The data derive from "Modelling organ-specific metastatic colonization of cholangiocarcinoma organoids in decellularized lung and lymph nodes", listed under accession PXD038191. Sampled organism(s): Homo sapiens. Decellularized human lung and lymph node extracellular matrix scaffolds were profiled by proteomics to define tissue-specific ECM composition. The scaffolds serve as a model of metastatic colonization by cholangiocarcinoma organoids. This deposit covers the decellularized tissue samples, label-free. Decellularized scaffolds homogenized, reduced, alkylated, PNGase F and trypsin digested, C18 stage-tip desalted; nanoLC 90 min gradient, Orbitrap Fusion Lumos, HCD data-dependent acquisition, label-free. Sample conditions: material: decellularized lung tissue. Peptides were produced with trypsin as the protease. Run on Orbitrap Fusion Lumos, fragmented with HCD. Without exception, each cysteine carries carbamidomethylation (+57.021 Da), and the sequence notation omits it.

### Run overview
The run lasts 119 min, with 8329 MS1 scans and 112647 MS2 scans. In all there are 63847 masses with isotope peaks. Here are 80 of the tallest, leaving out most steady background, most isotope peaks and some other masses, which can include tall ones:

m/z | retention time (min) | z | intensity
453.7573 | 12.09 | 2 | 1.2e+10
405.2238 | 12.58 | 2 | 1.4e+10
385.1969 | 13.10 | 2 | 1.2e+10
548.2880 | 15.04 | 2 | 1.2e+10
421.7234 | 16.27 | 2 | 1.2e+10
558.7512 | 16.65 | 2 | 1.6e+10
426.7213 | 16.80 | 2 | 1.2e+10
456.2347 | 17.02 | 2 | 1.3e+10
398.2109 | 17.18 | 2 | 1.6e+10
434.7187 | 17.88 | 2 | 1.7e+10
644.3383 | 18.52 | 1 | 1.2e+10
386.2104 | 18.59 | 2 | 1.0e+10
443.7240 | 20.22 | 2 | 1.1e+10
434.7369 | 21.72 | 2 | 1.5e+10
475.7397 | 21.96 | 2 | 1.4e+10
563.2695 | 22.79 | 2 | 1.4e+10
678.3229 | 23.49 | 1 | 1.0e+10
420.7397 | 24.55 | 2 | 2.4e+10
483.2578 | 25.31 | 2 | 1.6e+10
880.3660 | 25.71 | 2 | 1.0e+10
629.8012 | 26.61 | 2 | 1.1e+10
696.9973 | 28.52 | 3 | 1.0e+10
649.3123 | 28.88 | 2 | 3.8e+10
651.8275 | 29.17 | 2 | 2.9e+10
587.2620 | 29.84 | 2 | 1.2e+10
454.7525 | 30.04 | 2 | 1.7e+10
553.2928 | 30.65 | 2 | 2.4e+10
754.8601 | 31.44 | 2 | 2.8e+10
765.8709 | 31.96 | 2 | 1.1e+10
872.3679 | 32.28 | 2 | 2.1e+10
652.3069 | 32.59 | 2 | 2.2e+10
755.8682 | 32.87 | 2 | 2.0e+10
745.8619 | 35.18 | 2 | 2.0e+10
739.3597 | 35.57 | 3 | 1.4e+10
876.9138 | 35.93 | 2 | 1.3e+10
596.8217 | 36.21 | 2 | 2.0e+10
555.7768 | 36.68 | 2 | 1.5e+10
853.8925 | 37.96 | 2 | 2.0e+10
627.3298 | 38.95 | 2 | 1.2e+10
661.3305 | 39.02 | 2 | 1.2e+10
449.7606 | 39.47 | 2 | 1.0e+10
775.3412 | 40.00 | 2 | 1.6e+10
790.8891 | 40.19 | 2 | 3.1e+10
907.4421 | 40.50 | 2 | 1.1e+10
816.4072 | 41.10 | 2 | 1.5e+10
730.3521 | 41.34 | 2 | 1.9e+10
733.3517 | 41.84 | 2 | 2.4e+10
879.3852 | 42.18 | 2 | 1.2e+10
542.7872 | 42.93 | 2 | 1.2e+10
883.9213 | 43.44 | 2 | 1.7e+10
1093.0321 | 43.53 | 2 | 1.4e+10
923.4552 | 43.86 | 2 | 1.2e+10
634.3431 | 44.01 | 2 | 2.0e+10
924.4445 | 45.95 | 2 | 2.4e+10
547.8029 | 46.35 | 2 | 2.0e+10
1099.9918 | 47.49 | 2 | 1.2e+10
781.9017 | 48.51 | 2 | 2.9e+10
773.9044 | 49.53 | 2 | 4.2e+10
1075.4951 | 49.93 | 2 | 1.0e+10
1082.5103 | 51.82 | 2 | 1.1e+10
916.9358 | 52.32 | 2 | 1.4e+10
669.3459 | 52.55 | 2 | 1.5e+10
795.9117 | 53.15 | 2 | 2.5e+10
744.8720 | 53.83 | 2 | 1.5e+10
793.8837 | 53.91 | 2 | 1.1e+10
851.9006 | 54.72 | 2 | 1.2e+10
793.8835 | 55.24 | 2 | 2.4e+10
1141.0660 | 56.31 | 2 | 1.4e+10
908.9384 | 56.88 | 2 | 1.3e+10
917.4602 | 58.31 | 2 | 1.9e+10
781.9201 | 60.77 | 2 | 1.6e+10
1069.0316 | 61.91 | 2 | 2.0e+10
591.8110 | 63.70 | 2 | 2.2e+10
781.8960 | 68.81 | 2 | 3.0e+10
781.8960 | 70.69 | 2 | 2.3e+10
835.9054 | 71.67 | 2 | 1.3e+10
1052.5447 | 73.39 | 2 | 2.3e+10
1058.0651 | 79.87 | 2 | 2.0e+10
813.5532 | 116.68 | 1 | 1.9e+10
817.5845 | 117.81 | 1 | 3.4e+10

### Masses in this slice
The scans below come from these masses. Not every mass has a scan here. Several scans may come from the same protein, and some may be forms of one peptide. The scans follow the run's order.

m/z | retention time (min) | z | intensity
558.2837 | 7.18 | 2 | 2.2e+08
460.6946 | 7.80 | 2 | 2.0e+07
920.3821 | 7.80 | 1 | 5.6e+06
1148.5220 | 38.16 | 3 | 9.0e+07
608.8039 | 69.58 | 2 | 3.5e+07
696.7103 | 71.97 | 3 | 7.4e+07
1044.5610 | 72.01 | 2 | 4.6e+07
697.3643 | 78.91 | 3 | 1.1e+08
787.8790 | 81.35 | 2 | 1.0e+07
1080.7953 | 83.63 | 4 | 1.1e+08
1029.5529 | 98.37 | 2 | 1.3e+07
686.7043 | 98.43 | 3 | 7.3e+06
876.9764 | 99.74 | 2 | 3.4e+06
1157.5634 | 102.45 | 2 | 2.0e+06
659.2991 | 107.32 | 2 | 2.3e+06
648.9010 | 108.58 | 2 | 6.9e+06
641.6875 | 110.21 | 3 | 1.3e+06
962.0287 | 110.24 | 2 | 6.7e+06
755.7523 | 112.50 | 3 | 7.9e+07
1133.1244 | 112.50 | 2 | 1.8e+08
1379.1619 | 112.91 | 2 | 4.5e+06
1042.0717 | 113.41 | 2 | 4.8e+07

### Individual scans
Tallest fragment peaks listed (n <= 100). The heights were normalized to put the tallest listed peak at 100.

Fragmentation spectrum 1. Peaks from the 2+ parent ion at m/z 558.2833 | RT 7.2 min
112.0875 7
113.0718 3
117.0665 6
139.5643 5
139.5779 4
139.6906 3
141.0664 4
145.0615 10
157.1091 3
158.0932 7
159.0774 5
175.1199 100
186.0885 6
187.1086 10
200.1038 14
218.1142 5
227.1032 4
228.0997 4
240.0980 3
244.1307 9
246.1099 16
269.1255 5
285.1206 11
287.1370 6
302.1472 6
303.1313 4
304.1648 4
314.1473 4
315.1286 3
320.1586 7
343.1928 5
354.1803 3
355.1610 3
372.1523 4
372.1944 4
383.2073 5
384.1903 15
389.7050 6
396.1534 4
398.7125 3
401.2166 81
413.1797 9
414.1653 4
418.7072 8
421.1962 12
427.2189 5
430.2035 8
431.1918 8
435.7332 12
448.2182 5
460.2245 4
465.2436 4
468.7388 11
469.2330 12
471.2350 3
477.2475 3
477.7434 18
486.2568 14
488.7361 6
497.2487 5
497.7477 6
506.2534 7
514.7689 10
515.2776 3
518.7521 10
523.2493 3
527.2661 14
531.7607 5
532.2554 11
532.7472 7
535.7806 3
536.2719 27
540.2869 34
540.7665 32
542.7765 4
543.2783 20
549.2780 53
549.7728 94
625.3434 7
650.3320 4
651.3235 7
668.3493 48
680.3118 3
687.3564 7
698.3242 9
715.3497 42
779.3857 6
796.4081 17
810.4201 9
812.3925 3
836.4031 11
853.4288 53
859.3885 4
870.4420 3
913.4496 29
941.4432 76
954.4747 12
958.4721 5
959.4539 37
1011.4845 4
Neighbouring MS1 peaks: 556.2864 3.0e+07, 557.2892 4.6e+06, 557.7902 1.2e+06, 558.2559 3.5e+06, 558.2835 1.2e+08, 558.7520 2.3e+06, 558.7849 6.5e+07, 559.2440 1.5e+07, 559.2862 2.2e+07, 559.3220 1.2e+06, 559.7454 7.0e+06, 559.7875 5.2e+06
Assignment: SGTGQQRPER, 99%
Protein: Collagen alpha-1(VI) chain (COL6A1, P12109)
Peaks accounted for:
- 175.1199: y1
- 549.7728: p-NH3(2+)
- 401.2166: y3
- 941.4432: b9
- 853.4288: y7-NH3
- 549.2780: p-H2O(2+)
- 668.3493: y5-NH3
- 715.3497: b7
- 540.2869: y4-NH3
- 913.4496: a9
- 477.7434: y8-NH3(2+)
- 796.4081: y6-NH3
- 246.1099: b3
- 384.1903: y3-NH3
- 486.2568: y8(2+)
- 954.4747: y8-NH3
- 435.7332: y7(2+)
- 285.1206: b4-H2O
- 145.0615: b2
- 514.7689: y9(2+)
- 698.3242: b7-NH3
- 413.1797: b5-H2O
- 431.1918: b5
- 506.2534: y9-NH3(2+)
- 687.3564: a7
- 112.0875: immonium R-NH3
- 158.0932: y1-NH3
- 186.0885: int. GQ
- 287.1370: y2-NH3
- 117.0665: a2
- 383.2073: y3-H2O
- 343.1928: y5(2+)
- 159.0774: int. GT
- 427.2189: y7-NH3(2+)
- 218.1142: a3
- 303.1313: b4
- 228.0997: b3-H2O
- 414.1653: b5-NH3
- 227.1032: int. PE
- 141.0664: int. GT-H2O
- 304.1648: y2
- 314.1473: int. GQQ
- 157.1091: y1-H2O
- 398.7125: y6-NH3(2+)
- 477.2475: y8-H2O(2+)

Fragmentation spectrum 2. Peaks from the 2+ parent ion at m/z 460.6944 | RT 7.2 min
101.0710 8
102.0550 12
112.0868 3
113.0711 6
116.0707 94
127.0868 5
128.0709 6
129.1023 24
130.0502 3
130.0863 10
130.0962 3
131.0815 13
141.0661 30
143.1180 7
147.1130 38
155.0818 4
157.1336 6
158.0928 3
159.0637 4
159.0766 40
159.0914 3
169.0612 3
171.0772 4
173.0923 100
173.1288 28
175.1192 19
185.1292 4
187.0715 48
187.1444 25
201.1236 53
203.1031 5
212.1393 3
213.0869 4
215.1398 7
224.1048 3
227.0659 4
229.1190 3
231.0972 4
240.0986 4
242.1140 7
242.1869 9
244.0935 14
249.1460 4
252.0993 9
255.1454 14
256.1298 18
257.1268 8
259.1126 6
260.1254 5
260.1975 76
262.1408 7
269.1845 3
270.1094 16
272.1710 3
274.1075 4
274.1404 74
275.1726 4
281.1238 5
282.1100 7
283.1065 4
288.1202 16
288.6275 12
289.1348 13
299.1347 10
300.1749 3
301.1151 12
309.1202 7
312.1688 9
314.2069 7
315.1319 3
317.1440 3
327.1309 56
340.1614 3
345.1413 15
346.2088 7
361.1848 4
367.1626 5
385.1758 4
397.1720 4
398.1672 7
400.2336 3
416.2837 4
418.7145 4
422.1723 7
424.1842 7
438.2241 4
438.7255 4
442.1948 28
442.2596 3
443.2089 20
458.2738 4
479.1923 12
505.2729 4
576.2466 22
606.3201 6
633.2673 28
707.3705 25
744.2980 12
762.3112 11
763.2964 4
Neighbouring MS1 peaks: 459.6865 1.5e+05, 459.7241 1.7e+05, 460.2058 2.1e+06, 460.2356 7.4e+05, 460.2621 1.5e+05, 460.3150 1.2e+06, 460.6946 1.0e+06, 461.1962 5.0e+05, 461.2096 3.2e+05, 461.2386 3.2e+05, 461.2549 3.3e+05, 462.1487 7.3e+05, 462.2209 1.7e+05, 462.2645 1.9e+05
Assignment: GTEGPGCDK, 99%
Protein: Laminin subunit beta-3 (LAMB3, Q13751)
Peaks accounted for:
- 327.1309: b4-H2O
- 159.0766: b2
- 147.1130: y1
- 141.0661: b2-H2O
- 442.1948: b5
- 633.2673: y6
- 129.1023: y1-H2O
- 576.2466: y5
- 270.1094: b3-H2O
- 288.1202: b3
- 345.1413: b4
- 131.0815: a2
- 479.1923: y4
- 288.6275: y5(2+)
- 744.2980: y7-H2O
- 102.0550: immonium E
- 762.3112: y7
- 130.0863: y1-NH3
- 422.1723: y3
- 262.1408: y2
- 424.1842: b5-H2O
- 260.1254: a3
- 385.1758: int. TEGP
- 231.0972: y4-H2O(2+)
- 240.0986: y4(2+)
- 317.1440: a4

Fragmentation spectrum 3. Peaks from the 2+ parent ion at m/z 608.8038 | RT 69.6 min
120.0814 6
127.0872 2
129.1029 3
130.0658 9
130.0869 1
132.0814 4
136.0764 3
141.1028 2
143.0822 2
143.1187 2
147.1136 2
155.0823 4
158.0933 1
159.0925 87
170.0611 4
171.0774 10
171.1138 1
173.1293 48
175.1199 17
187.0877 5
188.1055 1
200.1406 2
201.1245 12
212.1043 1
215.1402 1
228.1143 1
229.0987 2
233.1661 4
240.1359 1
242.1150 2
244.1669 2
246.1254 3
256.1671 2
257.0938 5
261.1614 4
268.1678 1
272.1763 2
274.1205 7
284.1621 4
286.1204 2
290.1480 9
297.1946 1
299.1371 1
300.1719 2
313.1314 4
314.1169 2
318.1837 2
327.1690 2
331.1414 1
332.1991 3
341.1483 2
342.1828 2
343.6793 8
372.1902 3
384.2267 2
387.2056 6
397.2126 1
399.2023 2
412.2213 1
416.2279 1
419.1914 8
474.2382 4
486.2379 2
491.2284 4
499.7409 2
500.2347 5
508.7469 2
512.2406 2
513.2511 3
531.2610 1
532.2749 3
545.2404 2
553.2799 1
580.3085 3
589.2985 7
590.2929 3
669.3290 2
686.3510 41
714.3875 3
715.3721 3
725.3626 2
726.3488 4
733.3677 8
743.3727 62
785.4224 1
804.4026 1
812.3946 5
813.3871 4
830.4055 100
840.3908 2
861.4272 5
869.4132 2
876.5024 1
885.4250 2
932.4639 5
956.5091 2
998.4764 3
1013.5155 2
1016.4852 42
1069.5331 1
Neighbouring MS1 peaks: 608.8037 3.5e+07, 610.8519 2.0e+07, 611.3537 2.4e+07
Assignment: SLWSGPGLEDR, 99%
Protein: Laminin subunit beta-3 (LAMB3, Q13751)
Peaks accounted for:
- 830.4055: y8
- 159.0925: immonium W
- 743.3727: y7
- 173.1293: a2
- 1016.4852: y9
- 686.3510: y6
- 175.1199: y1
- 201.1245: b2
- 290.1480: y2
- 343.6793: y6(2+)
- 419.1914: y3
- 589.2985: y5
- 274.1205: int. WS
- 387.2056: b3
- 500.2347: y9-NH3(2+)
- 812.3946: y8-H2O
- 313.1314: int. WSG-H2O
- 474.2382: b4
- 726.3488: y7-NH3
- 155.0823: int. GP
- 532.2749: y4
- 998.4764: y9-H2O
- 246.1254: int. WS-CO
- 372.1902: y7(2+)
- 513.2511: b5-H2O
- 143.1187: int. GL-CO
- 127.0872: int. GP-CO
- 669.3290: y6-NH3
- 725.3626: y7-H2O
- 508.7469: y9(2+)
- 242.1150: int. SGP
- 272.1763: int. LW-CO
- 512.2406: int. PGLED
- 300.1719: int. LW
- 499.7409: y9-H2O(2+)
- 397.2126: int. PGLE
- 268.1678: int. PGL
- 158.0933: y1-NH3
- 531.2610: b5
- 212.1043: int. GPG
- 299.1371: int. SGPG
- 171.1138: int. GL
- 331.1414: int. WSG

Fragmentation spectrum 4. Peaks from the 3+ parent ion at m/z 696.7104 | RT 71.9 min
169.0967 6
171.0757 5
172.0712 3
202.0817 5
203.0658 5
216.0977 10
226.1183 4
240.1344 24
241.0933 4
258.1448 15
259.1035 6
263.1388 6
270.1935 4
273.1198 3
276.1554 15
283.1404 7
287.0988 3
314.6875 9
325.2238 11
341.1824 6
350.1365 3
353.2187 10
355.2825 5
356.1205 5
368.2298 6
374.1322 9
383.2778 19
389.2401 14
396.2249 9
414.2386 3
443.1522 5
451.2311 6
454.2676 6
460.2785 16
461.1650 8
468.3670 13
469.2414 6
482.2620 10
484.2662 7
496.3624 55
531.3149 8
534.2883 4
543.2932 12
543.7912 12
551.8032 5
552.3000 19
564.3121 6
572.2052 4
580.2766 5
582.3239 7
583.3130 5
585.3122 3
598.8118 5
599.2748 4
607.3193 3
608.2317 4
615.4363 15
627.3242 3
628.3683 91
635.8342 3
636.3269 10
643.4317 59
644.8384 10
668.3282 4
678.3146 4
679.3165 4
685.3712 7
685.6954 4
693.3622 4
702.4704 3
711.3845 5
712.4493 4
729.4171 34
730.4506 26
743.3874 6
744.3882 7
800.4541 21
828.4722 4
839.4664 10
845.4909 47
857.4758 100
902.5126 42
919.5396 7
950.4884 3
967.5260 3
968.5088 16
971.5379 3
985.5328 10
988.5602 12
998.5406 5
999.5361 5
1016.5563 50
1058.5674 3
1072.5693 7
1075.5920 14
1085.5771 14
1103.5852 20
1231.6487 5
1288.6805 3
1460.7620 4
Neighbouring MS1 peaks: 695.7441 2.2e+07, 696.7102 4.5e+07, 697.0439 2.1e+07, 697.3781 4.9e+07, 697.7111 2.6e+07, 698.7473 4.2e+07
Assignment: RLLLFSDGNSQGATPAAIEK, 99%
Protein: Collagen alpha-1(VI) chain (COL6A1, P12109)
Peaks accounted for:
- 857.4758: y9
- 628.3683: y6
- 643.4317: b5
- 496.3624: b4
- 1016.5563: b9
- 845.4909: b7
- 902.5126: b8
- 729.4171: y7
- 240.1344: int. PAA
- 800.4541: y8
- 1103.5852: b10
- 383.2778: b3
- 552.3000: b10(2+)
- 968.5088: y10-NH3
- 460.2785: y4
- 615.4363: a5
- 276.1554: y2
- 258.1448: y2-H2O
- 1075.5920: a10
- 1085.5771: b10-H2O
- 389.2401: y3
- 468.3670: a4
- 543.7912: b10-H2O(2+) M+1
- 543.2932: b10-H2O(2+)
- 988.5602: a9
- 644.8384: b12(2+)
- 839.4664: y9-H2O
- 636.3269: b12-NH3(2+)
- 216.0977: int. SQ
- 985.5328: y10
- 353.2187: int. PAAI
- 482.2620: int. PAAIE
- 374.1322: int. SDGN
- 314.6875: y6(2+)
- 531.3149: y5
- 1072.5693: y11
- 484.2662: y10-H2O(2+)
- 341.1824: int. ATPA
- 169.0967: int. PA
- 259.1035: int. GNS
- 202.0817: int. NS
- 355.2825: a3
- 203.0658: int. SD
- 1231.6487: b11
- 999.5361: b9-NH3
- 998.5406: b9-H2O
- 712.4493: b6-H2O
- 828.4722: b7-NH3
- 241.0933: int. GNS-H2O
- 270.1935: b2
- 1460.7620: b14
- 172.0712: int. GN
- 273.1198: int. SQG
- 350.1365: int. FSD
- 1288.6805: b12
- 635.8342: b12-H2O(2+)
- 967.5260: y10-H2O
- 287.0988: int. DGN
- 607.3193: b11-H2O(2+)

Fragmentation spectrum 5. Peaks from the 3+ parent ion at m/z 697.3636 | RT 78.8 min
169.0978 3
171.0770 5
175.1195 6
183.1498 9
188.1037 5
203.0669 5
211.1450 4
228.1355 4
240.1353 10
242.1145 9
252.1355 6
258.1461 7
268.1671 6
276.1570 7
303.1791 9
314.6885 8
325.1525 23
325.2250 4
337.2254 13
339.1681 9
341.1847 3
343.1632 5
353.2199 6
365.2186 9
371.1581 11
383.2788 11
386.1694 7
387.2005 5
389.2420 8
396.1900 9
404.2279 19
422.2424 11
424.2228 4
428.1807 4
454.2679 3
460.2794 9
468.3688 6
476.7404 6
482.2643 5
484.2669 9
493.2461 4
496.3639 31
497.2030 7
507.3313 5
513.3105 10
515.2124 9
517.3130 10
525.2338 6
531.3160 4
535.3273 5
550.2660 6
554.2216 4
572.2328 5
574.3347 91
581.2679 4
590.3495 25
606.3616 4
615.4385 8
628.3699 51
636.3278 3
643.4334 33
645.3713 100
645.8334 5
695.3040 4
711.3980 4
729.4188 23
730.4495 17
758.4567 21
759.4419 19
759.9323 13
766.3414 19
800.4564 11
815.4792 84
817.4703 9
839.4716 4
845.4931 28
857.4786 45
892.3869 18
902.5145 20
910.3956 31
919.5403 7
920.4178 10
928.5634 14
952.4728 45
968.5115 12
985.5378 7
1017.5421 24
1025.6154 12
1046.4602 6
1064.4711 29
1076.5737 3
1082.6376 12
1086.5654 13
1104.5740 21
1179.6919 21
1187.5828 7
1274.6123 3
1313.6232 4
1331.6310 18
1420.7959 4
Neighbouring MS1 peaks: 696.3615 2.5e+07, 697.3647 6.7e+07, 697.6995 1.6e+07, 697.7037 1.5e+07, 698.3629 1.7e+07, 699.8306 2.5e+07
Assignment: RLLLFSDGN(deam)SQGATPAAIEK selected as M+1, 50% / RLLLFSDGN(deam)SQ(deam)GATPAAIEK, 40%
Deamidation and a 13C precursor both add about 1 Da.
Protein: Collagen alpha-1(VI) chain (COL6A1, P12109)
Fragments explained for the leading candidate:
- 628.3699: y6
- 857.4786: y9
- 643.4334: b5
- 496.3639: b4
- 845.4931: b7
- 1017.5421: b9
- 729.4188: y7
- 1104.5740: b10
- 902.5145: b8
- 1086.5654: b10-H2O
- 968.5115: y10-NH3
- 383.2788: b3
- 800.4564: y8
- 240.1353: int. PAA
- 513.3105: y5-H2O
- 484.2669: y10-H2O(2+)
- 460.2794: y4
- 389.2420: y3
- 314.6885: y6(2+)
- 615.4385: a5
- 985.5378: y10
- 276.1570: y2
- 258.1461: y2-H2O
- 468.3688: a4
- 353.2199: int. PAAI
- 482.2643: int. PAAIE
- 531.3160: y5
- 839.4716: y9-H2O
- 1076.5737: a10
- 341.1847: int. ATPA
- 636.3278: b12-H2O(2+)

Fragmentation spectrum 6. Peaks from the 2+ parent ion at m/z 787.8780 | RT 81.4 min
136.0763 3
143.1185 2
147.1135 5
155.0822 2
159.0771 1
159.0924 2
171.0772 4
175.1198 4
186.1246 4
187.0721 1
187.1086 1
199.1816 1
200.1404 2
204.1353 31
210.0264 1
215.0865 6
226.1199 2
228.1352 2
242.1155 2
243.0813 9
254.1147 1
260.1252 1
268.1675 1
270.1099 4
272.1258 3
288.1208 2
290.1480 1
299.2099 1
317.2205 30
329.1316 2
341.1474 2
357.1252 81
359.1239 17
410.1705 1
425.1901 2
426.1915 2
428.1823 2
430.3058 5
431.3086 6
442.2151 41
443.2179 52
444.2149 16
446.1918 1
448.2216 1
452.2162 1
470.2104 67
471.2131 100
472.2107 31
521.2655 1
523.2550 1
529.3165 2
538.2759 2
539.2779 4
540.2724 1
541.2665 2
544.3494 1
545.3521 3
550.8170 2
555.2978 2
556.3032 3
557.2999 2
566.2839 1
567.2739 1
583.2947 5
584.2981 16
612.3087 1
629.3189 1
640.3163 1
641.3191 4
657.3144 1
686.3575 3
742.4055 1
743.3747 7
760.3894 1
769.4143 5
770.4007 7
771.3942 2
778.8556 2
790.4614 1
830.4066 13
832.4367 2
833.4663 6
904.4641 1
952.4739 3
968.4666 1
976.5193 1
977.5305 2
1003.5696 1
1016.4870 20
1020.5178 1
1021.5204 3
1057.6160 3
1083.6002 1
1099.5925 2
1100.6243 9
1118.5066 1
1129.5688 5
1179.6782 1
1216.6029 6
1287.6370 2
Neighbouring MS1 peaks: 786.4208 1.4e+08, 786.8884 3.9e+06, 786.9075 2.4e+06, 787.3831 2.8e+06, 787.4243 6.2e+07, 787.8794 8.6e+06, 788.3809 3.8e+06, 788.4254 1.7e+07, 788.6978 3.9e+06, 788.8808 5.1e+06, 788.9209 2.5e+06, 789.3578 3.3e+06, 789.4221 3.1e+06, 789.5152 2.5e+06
Relative to scan 3, this peptide measures about 358.15 Da heavier. Shared peaks include that scan's y1, y2, y6, y7, y8 and y9.
Assignment: N(deam)ATASLWSGPGLEDR, 90%
Protein: Laminin subunit beta-3 (LAMB3, Q13751)
Peaks accounted for:
- 1016.4870: y9
- 830.4066: y8
- 743.3747: y7
- 1216.6029: y11
- 1129.5688: y10
- 270.1099: b3-H2O
- 175.1198: y1
- 686.3575: y6
- 341.1474: b4-H2O
- 159.0924: immonium W
- 288.1208: b3
- 1287.6370: y12
- 541.2665: b6-H2O
- 428.1823: b5-H2O
- 159.0771: a2
- 187.0721: b2
- 446.1918: b5
- 260.1252: a3
- 290.1480: y2

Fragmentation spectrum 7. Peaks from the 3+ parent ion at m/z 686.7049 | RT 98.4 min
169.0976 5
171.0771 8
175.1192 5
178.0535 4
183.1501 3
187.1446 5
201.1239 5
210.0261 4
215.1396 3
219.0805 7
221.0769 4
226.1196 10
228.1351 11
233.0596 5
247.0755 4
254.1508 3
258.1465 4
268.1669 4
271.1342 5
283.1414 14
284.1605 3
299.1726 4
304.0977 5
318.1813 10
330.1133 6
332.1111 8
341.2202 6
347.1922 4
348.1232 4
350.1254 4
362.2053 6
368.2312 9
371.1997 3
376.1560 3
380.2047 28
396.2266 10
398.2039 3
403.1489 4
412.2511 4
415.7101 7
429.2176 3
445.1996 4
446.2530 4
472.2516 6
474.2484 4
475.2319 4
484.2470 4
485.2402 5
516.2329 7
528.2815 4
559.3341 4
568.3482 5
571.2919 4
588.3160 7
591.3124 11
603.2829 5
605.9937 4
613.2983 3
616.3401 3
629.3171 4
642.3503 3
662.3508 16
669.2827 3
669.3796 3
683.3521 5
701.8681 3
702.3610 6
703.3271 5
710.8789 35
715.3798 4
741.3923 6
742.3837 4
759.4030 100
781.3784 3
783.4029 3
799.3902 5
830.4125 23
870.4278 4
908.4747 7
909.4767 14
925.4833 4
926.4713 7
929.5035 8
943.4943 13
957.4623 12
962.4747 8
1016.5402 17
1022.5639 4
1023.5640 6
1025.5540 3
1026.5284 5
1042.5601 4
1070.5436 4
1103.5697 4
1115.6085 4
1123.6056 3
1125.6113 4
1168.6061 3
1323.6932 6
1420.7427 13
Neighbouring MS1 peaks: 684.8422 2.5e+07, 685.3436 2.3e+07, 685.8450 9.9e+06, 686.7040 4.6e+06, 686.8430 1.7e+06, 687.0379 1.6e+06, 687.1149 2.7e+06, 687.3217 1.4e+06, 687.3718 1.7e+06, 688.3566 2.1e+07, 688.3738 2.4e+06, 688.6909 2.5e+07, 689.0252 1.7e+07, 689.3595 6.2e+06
Assignment: VQLNLM(ox)DLVSGIPATQSQK, 99%
Protein: Laminin subunit beta-3 (LAMB3, Q13751)
Peaks accounted for:
- 759.4030: y7
- 380.2047: y7(2+)
- 830.4125: b7
- 1016.5402: y10
- 662.3508: y6
- 943.4943: b8
- 228.1351: b2
- 591.3124: y5
- 929.5035: y9
- 926.4713: b8-NH3
- 741.3923: y7-H2O
- 362.2053: y3
- 341.2202: b3
- 472.2516: y4-H2O
- 568.3482: b5
- 169.0976: int. PA
- 485.2402: int. PATQS
- 1115.6085: y11
- 1042.5601: b9
- 715.3798: b6
- 925.4833: b8-H2O
- 268.1669: int. GIP
- 258.1465: y2-NH3
- 613.2983: int. PATQSQ
- 376.1560: int. LM(ox)D
- 398.2039: int. PATQ
- 371.1997: y7-H2O(2+)
- 1168.6061: b11-H2O

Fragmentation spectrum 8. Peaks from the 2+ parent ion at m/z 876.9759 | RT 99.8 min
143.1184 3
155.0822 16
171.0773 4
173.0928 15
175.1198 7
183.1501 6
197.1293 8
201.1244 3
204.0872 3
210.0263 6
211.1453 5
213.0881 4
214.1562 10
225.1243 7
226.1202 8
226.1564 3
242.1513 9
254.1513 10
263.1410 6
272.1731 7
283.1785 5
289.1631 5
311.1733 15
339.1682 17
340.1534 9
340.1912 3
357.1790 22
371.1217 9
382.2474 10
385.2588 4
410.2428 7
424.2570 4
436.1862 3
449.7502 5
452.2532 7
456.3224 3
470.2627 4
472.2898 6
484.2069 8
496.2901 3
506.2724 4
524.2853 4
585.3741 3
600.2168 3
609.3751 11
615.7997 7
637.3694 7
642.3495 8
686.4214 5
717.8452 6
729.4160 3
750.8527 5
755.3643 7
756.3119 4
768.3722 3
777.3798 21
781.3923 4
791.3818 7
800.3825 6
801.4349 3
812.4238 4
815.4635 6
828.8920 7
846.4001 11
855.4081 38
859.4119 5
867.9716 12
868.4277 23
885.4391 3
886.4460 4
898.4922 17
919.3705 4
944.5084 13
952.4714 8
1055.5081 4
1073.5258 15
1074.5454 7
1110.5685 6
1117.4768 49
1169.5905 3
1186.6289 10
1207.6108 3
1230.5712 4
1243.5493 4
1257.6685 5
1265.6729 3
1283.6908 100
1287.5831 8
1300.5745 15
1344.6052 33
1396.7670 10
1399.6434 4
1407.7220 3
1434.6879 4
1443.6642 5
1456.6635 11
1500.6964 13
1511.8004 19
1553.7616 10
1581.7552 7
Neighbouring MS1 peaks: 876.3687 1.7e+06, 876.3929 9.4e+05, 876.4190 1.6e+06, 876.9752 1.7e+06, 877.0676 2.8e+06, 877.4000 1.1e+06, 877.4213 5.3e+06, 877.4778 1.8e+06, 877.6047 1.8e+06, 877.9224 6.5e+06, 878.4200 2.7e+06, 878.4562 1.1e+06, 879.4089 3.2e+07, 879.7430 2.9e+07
Assignment: QLDLPLEEETLSLPR, 99%
Protein: Laminin subunit beta-3 (LAMB3, Q13751)
Peaks accounted for:
- 1283.6908: y11
- 357.1790: b3
- 1511.8004: y13
- 339.1682: b3-H2O
- 944.5084: y8
- 867.9716: p-H2O(2+)
- 1186.6289: y10
- 214.1562: a2
- 1396.7670: y12
- 242.1513: b2
- 340.1534: b3-NH3
- 642.3495: y11(2+)
- 175.1198: y1
- 225.1243: b2-NH3
- 272.1731: y2
- 452.2532: b4-H2O
- 815.4635: y7
- 472.2898: y4
- 686.4214: y6
- 470.2627: b4
- 385.2588: y3
- 585.3741: y5
- 1265.6729: y11-H2O

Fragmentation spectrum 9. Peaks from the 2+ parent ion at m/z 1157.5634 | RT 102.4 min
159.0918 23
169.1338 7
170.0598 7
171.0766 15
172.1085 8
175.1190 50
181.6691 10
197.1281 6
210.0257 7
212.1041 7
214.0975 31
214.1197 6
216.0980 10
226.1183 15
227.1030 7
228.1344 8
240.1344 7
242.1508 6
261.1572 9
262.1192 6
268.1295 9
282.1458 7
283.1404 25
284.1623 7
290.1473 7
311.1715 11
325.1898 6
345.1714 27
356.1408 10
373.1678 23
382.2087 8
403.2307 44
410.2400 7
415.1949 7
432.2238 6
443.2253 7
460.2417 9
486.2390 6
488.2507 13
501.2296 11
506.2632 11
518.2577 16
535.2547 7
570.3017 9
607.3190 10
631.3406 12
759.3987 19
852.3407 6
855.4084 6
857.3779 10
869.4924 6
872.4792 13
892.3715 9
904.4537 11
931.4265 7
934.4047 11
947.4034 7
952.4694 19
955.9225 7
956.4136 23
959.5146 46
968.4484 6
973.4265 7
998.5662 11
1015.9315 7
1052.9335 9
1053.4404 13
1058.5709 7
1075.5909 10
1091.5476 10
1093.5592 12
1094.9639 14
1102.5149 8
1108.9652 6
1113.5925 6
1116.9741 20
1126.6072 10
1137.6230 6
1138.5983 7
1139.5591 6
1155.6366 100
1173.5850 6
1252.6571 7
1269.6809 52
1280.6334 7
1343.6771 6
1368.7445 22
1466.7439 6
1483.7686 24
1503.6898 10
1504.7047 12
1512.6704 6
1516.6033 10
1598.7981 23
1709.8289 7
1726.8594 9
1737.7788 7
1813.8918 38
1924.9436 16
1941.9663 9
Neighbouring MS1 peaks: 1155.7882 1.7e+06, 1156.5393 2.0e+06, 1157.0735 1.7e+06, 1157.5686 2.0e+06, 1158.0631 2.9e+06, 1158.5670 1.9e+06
Assignment: WWQSQN(deam)DVNPVSLQLDLDR, 98%
Protein: Laminin subunit beta-3 (LAMB3, Q13751)
Peaks accounted for:
- 1155.6366: y10
- 1269.6809: y11
- 175.1190: y1
- 959.5146: y8
- 403.2307: y3
- 1813.8918: y16
- 345.1714: a2
- 1483.7686: y13
- 373.1678: b2
- 159.0918: immonium W
- 1598.7981: y14
- 1368.7445: y12
- 759.3987: y6
- 1924.9436: y17-NH3
- 518.2577: y4
- 872.4792: y7
- 631.3406: y5
- 311.1715: int. VNP
- 501.2296: b3
- 216.0980: int. QS
- 1726.8594: y15
- 1941.9663: y17
- 290.1473: y2
- 1138.5983: y10-NH3
- 1709.8289: y15-NH3
- 169.1338: int. PV-CO
- 1252.6571: y11-NH3
- 1058.5709: y9
- 284.1623: int. PVS
- 212.1041: int. NP
- 410.2400: int. VNPV
- 1137.6230: y10-H2O
- 214.1197: int. VN
- 197.1281: int. PV
- 1466.7439: y13-NH3
- 242.1508: int. LQ

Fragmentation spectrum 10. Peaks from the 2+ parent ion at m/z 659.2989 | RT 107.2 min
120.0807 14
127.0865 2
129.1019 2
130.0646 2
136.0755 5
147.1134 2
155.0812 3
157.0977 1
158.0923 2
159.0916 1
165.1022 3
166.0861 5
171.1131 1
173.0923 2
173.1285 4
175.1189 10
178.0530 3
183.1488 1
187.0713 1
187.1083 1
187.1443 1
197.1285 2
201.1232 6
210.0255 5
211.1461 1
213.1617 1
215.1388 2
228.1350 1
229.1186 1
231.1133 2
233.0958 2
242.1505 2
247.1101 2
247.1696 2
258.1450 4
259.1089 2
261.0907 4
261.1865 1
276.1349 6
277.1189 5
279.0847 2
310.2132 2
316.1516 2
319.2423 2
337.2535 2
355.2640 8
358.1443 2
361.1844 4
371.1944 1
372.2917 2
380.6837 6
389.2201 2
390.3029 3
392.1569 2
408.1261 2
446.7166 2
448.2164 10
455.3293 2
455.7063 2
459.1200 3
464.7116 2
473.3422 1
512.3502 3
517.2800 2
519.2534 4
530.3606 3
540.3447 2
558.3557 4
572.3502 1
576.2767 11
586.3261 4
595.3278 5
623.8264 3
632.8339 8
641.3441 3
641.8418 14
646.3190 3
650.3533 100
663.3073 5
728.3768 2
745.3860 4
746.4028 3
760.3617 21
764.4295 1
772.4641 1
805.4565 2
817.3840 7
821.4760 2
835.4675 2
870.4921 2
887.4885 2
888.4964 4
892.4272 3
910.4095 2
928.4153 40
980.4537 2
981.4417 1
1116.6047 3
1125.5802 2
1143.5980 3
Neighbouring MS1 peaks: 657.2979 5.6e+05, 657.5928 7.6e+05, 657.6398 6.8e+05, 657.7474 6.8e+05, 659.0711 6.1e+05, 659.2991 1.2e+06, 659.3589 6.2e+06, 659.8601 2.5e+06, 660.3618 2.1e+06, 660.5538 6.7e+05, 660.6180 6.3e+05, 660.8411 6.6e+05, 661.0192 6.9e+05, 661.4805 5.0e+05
Assignment: FQLQEVM(ox)MEF, 85%
Protein: Laminin subunit beta-3 (LAMB3, Q13751)
Peaks accounted for:
- 120.0807: immonium F
- 276.1349: b2
- 277.1189: y2-H2O
- 166.0861: y1
- 745.3860: b6
- 646.3190: b5
- 892.4272: b7
- 389.2201: b3
- 259.1089: b2-NH3
- 517.2800: b4

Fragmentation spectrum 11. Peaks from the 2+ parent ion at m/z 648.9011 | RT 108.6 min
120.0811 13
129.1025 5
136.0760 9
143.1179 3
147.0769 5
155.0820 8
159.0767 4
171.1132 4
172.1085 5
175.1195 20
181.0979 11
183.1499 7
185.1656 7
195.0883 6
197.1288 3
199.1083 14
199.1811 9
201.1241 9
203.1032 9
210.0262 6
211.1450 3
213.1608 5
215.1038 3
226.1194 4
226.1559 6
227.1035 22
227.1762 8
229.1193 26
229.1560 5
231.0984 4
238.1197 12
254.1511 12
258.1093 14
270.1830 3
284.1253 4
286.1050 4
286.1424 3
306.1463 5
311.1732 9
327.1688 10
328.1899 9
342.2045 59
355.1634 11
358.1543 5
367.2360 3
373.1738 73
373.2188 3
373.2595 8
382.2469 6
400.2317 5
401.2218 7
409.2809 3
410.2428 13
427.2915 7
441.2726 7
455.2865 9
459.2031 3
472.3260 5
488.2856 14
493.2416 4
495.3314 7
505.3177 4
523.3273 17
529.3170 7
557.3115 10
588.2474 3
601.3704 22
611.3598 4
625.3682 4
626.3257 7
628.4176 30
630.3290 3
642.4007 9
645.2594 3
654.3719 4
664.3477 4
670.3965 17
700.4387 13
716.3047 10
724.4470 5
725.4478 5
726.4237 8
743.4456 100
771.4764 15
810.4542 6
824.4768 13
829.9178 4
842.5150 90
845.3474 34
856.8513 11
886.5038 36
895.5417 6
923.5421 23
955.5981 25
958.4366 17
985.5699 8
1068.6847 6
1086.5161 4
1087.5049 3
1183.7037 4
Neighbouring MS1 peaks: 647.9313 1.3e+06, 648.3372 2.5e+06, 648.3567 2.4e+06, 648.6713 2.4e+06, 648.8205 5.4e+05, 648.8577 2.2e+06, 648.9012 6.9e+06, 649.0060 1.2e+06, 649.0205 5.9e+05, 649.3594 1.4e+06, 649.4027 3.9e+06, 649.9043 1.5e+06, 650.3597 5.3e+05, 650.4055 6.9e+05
Assignment: LDLLVDGVLALR, 99%
Protein: Tumor necrosis factor ligand superfamily member 12 (TNFSF12, O43508)
Peaks accounted for:
- 743.4456: y7
- 842.5150: y8
- 342.2045: b3
- 628.4176: y6
- 229.1193: b2
- 955.5981: y9
- 175.1195: y1
- 328.1899: int. LVD
- 201.1241: a2
- 455.2865: b4
- 726.4237: y7-NH3
- 441.2726: int. DLLV
- 427.2915: a4
- 1068.6847: y10
- 472.3260: y4
- 1183.7037: y11
- 270.1830: int. GVL
Probably mixed in: GHYTEGAELVDAVLDVVR (3+), giving b2 195.0883, b3 358.1543, y3 373.2595, b4 459.2031, y4 488.2856, b5 588.2474, y5 601.3704, y6 700.4387, b7 716.3047, y7 771.4764, b8 845.3474, y8 886.5038, b9 958.4366, y9 985.5699

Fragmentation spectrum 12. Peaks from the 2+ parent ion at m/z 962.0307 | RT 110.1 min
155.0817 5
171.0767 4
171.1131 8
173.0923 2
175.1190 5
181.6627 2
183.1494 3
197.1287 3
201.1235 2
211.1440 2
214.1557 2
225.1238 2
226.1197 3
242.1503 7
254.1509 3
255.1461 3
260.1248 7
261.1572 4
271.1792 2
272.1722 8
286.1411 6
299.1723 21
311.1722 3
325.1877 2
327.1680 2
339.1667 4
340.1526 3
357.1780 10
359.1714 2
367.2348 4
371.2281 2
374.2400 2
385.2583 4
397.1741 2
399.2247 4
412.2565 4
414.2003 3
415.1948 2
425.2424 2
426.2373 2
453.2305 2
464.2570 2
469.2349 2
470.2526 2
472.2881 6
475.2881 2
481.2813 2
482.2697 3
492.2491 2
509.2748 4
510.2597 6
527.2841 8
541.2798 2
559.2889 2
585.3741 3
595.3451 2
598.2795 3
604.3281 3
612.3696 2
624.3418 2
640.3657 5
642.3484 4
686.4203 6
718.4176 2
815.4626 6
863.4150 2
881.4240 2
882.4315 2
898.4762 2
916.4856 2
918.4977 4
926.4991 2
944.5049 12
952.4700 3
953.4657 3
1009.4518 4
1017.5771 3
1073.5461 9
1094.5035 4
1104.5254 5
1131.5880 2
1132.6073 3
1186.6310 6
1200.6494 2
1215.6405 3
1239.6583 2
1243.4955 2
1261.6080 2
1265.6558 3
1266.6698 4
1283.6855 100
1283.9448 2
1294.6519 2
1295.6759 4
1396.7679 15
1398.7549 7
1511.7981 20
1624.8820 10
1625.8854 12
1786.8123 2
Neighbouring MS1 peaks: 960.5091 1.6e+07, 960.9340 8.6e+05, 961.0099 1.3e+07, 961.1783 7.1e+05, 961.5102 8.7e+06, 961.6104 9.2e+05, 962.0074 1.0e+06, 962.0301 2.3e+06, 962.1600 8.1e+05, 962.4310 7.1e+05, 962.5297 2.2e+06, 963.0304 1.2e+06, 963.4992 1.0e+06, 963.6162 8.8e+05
Relative to scan 8, this peptide measures about 170.11 Da heavier. Shared peaks include that scan's y6, y7, y8, y10, y11, y11(2+), y12 and y13. Moved by the same mass: that scan's b2 to 412.2565 (b4 here), b3 to 527.2841 (b5 here), b4 to 640.3657 (b6 here).
Assignment: GLQLDLPLEEETLSLPR, 99%
Protein: Laminin subunit beta-3 (LAMB3, Q13751)
Peaks accounted for:
- 1283.6855: y11
- 299.1723: b3
- 1511.7981: y13
- 1396.7679: y12
- 944.5049: y8
- 1625.8854: y14 M+1
- 357.1780: int. QLD
- 1624.8820: y14
- 1073.5461: y9
- 527.2841: b5
- 171.1131: b2
- 272.1722: y2
- 242.1503: int. LQ
- 472.2881: y4
- 686.4203: y6
- 510.2597: b5-NH3
- 1186.6310: y10
- 815.4626: y7
- 175.1190: y1
- 640.3657: b6
- 412.2565: b4
- 1266.6698: y11-NH3
- 509.2748: b5-H2O
- 385.2583: y3
- 642.3484: y11(2+)
- 183.1494: int. LP-CO
- 585.3741: y5
- 255.1461: y2-NH3
- 926.4991: y8-H2O
- 201.1235: int. LS
- 271.1792: a3
- 612.3696: a6
- 211.1440: int. LP
- 214.1557: int. LQ-CO

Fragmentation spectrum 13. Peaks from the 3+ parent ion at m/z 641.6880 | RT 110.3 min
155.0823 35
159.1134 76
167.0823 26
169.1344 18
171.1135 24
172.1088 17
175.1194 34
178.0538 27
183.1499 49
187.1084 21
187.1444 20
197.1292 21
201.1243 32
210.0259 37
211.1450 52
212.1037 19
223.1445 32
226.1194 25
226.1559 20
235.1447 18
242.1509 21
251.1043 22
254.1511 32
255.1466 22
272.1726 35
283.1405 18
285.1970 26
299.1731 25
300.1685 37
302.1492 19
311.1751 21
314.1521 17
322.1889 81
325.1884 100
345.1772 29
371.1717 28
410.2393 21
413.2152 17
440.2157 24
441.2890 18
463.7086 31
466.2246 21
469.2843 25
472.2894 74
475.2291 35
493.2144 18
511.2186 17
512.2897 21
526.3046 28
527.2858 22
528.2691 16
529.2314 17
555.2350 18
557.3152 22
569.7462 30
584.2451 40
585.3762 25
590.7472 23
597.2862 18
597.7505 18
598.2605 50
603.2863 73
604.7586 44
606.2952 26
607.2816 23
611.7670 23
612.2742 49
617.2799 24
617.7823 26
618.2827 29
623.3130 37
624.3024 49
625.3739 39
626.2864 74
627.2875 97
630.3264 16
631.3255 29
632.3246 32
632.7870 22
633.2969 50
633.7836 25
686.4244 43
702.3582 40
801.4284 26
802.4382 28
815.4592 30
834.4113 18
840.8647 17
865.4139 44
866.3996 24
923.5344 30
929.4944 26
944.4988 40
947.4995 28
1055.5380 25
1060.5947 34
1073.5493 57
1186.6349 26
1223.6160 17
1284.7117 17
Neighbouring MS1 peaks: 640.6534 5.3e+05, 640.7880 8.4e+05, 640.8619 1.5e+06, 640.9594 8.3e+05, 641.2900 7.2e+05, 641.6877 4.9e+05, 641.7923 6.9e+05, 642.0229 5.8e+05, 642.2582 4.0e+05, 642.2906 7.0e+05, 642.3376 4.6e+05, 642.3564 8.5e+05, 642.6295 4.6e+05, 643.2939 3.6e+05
The same neutral mass as scan 12, in a different charge state and at about the same time. The peaks in common include scan 12's y2, y4, y5, y6, y7, y8, y9 and y10.
Assignment: GLQLDLPLEEETLSLPR, 99%
Protein: Laminin subunit beta-3 (LAMB3, Q13751)
Peaks accounted for:
- 472.2894: y4
- 1073.5493: y9
- 686.4244: y6
- 944.4988: y8
- 272.1726: y2
- 175.1194: y1
- 815.4592: y7
- 1186.6349: y10
- 1055.5380: y9-H2O
- 585.3762: y5
- 299.1731: b3
- 171.1135: b2
- 527.2858: b5
- 255.1466: y2-NH3
- 528.2691: y9-H2O(2+)

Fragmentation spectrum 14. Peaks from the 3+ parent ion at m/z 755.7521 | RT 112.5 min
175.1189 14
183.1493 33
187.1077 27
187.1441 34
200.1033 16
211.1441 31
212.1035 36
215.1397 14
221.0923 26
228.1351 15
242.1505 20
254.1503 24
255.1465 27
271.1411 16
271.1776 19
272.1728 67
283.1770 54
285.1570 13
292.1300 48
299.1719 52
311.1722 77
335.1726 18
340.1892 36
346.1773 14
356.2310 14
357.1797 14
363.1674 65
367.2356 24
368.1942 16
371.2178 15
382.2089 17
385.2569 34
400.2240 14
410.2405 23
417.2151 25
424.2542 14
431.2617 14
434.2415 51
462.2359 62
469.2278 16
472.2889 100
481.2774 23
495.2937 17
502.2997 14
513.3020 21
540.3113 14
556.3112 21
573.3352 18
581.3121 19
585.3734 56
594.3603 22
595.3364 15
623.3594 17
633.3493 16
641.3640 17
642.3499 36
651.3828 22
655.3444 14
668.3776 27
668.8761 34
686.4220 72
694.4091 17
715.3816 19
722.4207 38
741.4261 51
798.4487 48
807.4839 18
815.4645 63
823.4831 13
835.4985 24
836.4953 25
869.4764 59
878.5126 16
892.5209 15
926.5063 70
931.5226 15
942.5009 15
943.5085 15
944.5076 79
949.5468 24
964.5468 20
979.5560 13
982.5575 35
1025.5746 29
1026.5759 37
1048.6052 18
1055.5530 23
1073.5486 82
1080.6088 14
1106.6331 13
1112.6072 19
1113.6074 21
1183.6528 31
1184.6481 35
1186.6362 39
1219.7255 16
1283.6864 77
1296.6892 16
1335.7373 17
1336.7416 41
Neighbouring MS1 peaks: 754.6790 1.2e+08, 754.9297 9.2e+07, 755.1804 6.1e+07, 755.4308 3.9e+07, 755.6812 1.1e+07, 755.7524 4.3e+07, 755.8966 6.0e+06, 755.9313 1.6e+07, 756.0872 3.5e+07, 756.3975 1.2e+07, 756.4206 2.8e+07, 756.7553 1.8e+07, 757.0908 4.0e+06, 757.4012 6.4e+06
Against scan 12, this peptide measures about 342.19 Da heavier. The peaks in common include that scan's y5, y6, y7, y8, y9, y10, y11 and y11(2+). Shifted by that mass: that scan's b2 to 513.3020 (b5 here), b3 to 641.3640 (b6 here), b5 to 869.4764 (b8 here), b6 to 982.5575 (b9 here).
Assignment: TLQGLQLDLPLEEETLSLPR, 99%
Protein: Laminin subunit beta-3 (LAMB3, Q13751)
Peaks accounted for:
- 472.2889: y4
- 1073.5486: y9
- 944.5076: y8
- 1283.6864: y11
- 686.4220: y6
- 272.1728: y2
- 815.4645: y7
- 869.4764: b8
- 585.3734: y5
- 299.1719: int. LQG
- 1186.6362: y10
- 340.1892: int. PLE
- 642.3499: y11(2+)
- 982.5575: b9
- 187.1441: a2
- 385.2569: y3
- 255.1465: y2-NH3
- 513.3020: b5
- 964.5468: b9-H2O
- 641.3640: b6
- 495.2937: b5-H2O
- 623.3594: b6-H2O
- 382.2089: b4-H2O
- 469.2278: int. PLEE
- 228.1351: y4-NH3(2+)
- 215.1397: b2
- 357.1797: int. QLD
- 400.2240: b4
- 175.1189: y1

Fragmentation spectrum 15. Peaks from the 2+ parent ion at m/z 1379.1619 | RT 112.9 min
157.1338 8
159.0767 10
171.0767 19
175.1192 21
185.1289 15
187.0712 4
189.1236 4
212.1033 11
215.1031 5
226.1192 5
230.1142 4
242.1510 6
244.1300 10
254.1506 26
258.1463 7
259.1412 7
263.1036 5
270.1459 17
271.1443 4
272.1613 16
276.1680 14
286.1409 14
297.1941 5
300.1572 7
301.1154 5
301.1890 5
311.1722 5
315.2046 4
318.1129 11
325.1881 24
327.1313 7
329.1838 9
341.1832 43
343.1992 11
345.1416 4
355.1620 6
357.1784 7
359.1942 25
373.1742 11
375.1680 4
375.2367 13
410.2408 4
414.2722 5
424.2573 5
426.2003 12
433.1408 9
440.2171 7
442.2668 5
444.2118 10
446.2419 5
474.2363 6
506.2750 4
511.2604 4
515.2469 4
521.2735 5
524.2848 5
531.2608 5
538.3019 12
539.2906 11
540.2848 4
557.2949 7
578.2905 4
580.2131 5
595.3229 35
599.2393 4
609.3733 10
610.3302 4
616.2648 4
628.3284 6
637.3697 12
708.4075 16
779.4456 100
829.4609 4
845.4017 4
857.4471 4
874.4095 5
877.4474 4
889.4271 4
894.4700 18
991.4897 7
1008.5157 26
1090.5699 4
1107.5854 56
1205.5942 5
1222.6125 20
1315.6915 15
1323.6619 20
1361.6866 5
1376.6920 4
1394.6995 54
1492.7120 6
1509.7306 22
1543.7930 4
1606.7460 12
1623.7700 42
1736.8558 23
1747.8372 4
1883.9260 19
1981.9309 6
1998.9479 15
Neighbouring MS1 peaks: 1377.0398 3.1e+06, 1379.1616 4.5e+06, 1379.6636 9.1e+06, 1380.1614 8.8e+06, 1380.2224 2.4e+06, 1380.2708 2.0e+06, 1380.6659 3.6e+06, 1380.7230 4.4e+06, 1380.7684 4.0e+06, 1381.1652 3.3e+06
Assignment: LASAVDAMDFINDATDVNDALGYVTR, 99%
Protein: Collagen alpha-1(VI) chain (COL6A1, P12109)
Peaks accounted for:
- 779.4456: y7
- 1107.5854: y10
- 1394.6995: y13
- 1623.7700: y15
- 595.3229: y5
- 254.1506: b3-H2O
- 1008.5157: y9
- 325.1881: b4-H2O
- 1736.8558: y16
- 1509.7306: y14
- 175.1192: y1
- 1323.6619: y12
- 1222.6125: y11
- 1883.9260: y17
- 894.4700: y8
- 708.4075: y6
- 272.1613: b3
- 1998.9479: y18
- 185.1289: b2
- 286.1409: int. AVD
- 276.1680: y2
- 375.2367: y3
- 1606.7460: y15-NH3
- 538.3019: y4
- 212.1033: int. ASA-H2O
- 318.1129: int. DAM
- 539.2906: b6-H2O
- 343.1992: b4
- 373.1742: int. SAVD
- 159.0767: int. AS
- 433.1408: int. DAMD
- 329.1838: int. ASAV
- 157.1338: a2
- 991.4897: y9-NH3
- 259.1412: y2-NH3
- 258.1463: int. SAV
- 557.2949: b6
- 357.1784: int. AVDA
- 300.1572: int. DAL
- 1981.9309: y18-NH3
- 628.3284: b7
- 1492.7120: y14-NH3
- 242.1510: int. ALG
- 301.1154: int. NDA
- 215.1031: int. VD
- 874.4095: b9
- 442.2668: b5
- 424.2573: b5-H2O
- 263.1036: int. DF
- 521.2735: y4-NH3
- 1205.5942: y11-NH3
- 414.2722: a5
- 877.4474: y8-NH3
- 315.2046: a4
- 187.0712: int. DA
- 230.1142: int. ASA
- 1376.6920: y13-H2O
- 578.2905: y5-NH3

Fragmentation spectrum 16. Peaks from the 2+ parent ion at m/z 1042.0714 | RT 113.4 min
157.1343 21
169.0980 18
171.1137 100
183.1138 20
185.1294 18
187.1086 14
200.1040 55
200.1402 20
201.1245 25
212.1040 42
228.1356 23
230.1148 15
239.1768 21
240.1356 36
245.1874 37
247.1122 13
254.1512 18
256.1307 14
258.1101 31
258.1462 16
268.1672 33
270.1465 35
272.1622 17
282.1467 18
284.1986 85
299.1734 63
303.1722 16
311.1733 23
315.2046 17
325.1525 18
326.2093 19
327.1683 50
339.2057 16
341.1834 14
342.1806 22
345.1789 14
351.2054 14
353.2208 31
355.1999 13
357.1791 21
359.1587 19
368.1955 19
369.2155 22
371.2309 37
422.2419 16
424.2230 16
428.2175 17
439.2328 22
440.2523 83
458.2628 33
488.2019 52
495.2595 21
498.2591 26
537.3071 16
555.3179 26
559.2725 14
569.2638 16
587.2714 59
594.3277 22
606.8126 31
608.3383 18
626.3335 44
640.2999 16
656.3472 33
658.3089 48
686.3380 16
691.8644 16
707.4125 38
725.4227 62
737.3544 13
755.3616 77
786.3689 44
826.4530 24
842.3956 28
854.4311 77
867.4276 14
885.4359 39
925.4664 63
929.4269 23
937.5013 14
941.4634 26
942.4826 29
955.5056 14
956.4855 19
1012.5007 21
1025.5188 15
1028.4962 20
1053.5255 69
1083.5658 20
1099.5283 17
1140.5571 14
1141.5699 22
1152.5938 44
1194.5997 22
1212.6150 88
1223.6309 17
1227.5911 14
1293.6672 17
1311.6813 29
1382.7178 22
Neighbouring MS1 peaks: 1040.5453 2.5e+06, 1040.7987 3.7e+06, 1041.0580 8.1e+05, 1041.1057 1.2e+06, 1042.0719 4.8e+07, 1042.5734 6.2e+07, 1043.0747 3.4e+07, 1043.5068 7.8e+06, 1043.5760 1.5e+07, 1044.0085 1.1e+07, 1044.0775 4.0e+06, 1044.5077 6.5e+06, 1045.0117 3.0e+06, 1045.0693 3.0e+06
Assignment: AVLSSPAVTEQEVAQVASAIL, 99%
Protein: Laminin subunit beta-3 (LAMB3, Q13751)
Peaks accounted for:
- 171.1137: b2
- 1212.6150: b12
- 284.1986: b3
- 440.2523: b5-H2O
- 299.1734: int. VAQ
- 725.4227: b8
- 488.2019: int. TEQE
- 212.1040: int. ASA-H2O
- 707.4125: b8-H2O
- 245.1874: y2
- 371.2309: b4
- 240.1356: int. VAS-H2O
- 268.1672: int. PAV
- 458.2628: b5
- 353.2208: b4-H2O
- 1311.6813: b13
- 555.3179: b6
- 498.2591: int. PAVTE
- 1382.7178: b14
- 369.2155: int. PAVT
- 1194.5997: b12-H2O
- 357.1791: int. QEV
- 1083.5658: b11
- 359.1587: int. TEQ
- 254.1512: int. AVT-H2O
- 608.3383: b7-H2O
- 1293.6672: b13-H2O
- 272.1622: int. AVT
- 428.2175: int. QEVA
- 258.1462: int. VAS
- 537.3071: b6-H2O
- 230.1148: int. ASA
- 256.1307: int. SPA
- 937.5013: b10-H2O
- 955.5056: b10
- 355.1999: int. SPAV

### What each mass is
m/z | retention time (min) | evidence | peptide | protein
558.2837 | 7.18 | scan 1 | SGTGQQRPER | COL6A1
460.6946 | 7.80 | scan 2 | GTEGPGCDK | LAMB3
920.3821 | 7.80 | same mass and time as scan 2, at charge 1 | GTEGPGCDK | LAMB3
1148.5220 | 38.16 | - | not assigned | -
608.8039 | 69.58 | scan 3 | SLWSGPGLEDR | LAMB3
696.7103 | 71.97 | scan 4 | RLLLFSDGNSQGATPAAIEK | COL6A1
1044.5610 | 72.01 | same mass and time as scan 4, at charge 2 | RLLLFSDGNSQGATPAAIEK | COL6A1
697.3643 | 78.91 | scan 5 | RLLLFSDGN(deam)SQGATPAAIEK selected as M+1 (uncertain) | COL6A1
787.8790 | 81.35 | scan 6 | N(deam)ATASLWSGPGLEDR | LAMB3
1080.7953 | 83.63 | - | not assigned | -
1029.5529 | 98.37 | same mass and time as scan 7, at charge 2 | VQLNLM(ox)DLVSGIPATQSQK | LAMB3
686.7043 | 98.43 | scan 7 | VQLNLM(ox)DLVSGIPATQSQK | LAMB3
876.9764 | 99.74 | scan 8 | QLDLPLEEETLSLPR | LAMB3
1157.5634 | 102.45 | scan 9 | WWQSQN(deam)DVNPVSLQLDLDR | LAMB3
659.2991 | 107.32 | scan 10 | FQLQEVM(ox)MEF | LAMB3
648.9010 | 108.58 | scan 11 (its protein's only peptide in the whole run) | LDLLVDGVLALR | TNFSF12 (rests on one peptide)
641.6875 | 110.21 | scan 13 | GLQLDLPLEEETLSLPR | LAMB3
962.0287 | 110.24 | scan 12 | GLQLDLPLEEETLSLPR | LAMB3
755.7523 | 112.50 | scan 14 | TLQGLQLDLPLEEETLSLPR | LAMB3
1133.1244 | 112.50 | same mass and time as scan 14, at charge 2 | TLQGLQLDLPLEEETLSLPR | LAMB3
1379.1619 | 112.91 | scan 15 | LASAVDAMDFINDATDVNDALGYVTR | COL6A1
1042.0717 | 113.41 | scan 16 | AVLSSPAVTEQEVAQVASAIL | LAMB3

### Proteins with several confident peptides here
- Scans 1, 4, 5 and 15: 3 peptides of Collagen alpha-1(VI) chain (COL6A1, P12109). These scans cover residues 879-888, 900-925 and 938-957 of its 1028 residues.
- Scans 2, 3, 6, 7, 8, 9, 10, 12, 13, 14 and 16: 10 peptides of Laminin subunit beta-3 (LAMB3, Q13751). These scans cover residues 94-112, 114-123, 189-207, 540-548, 604-618, 636-656 and 661-680 of its 1172 residues.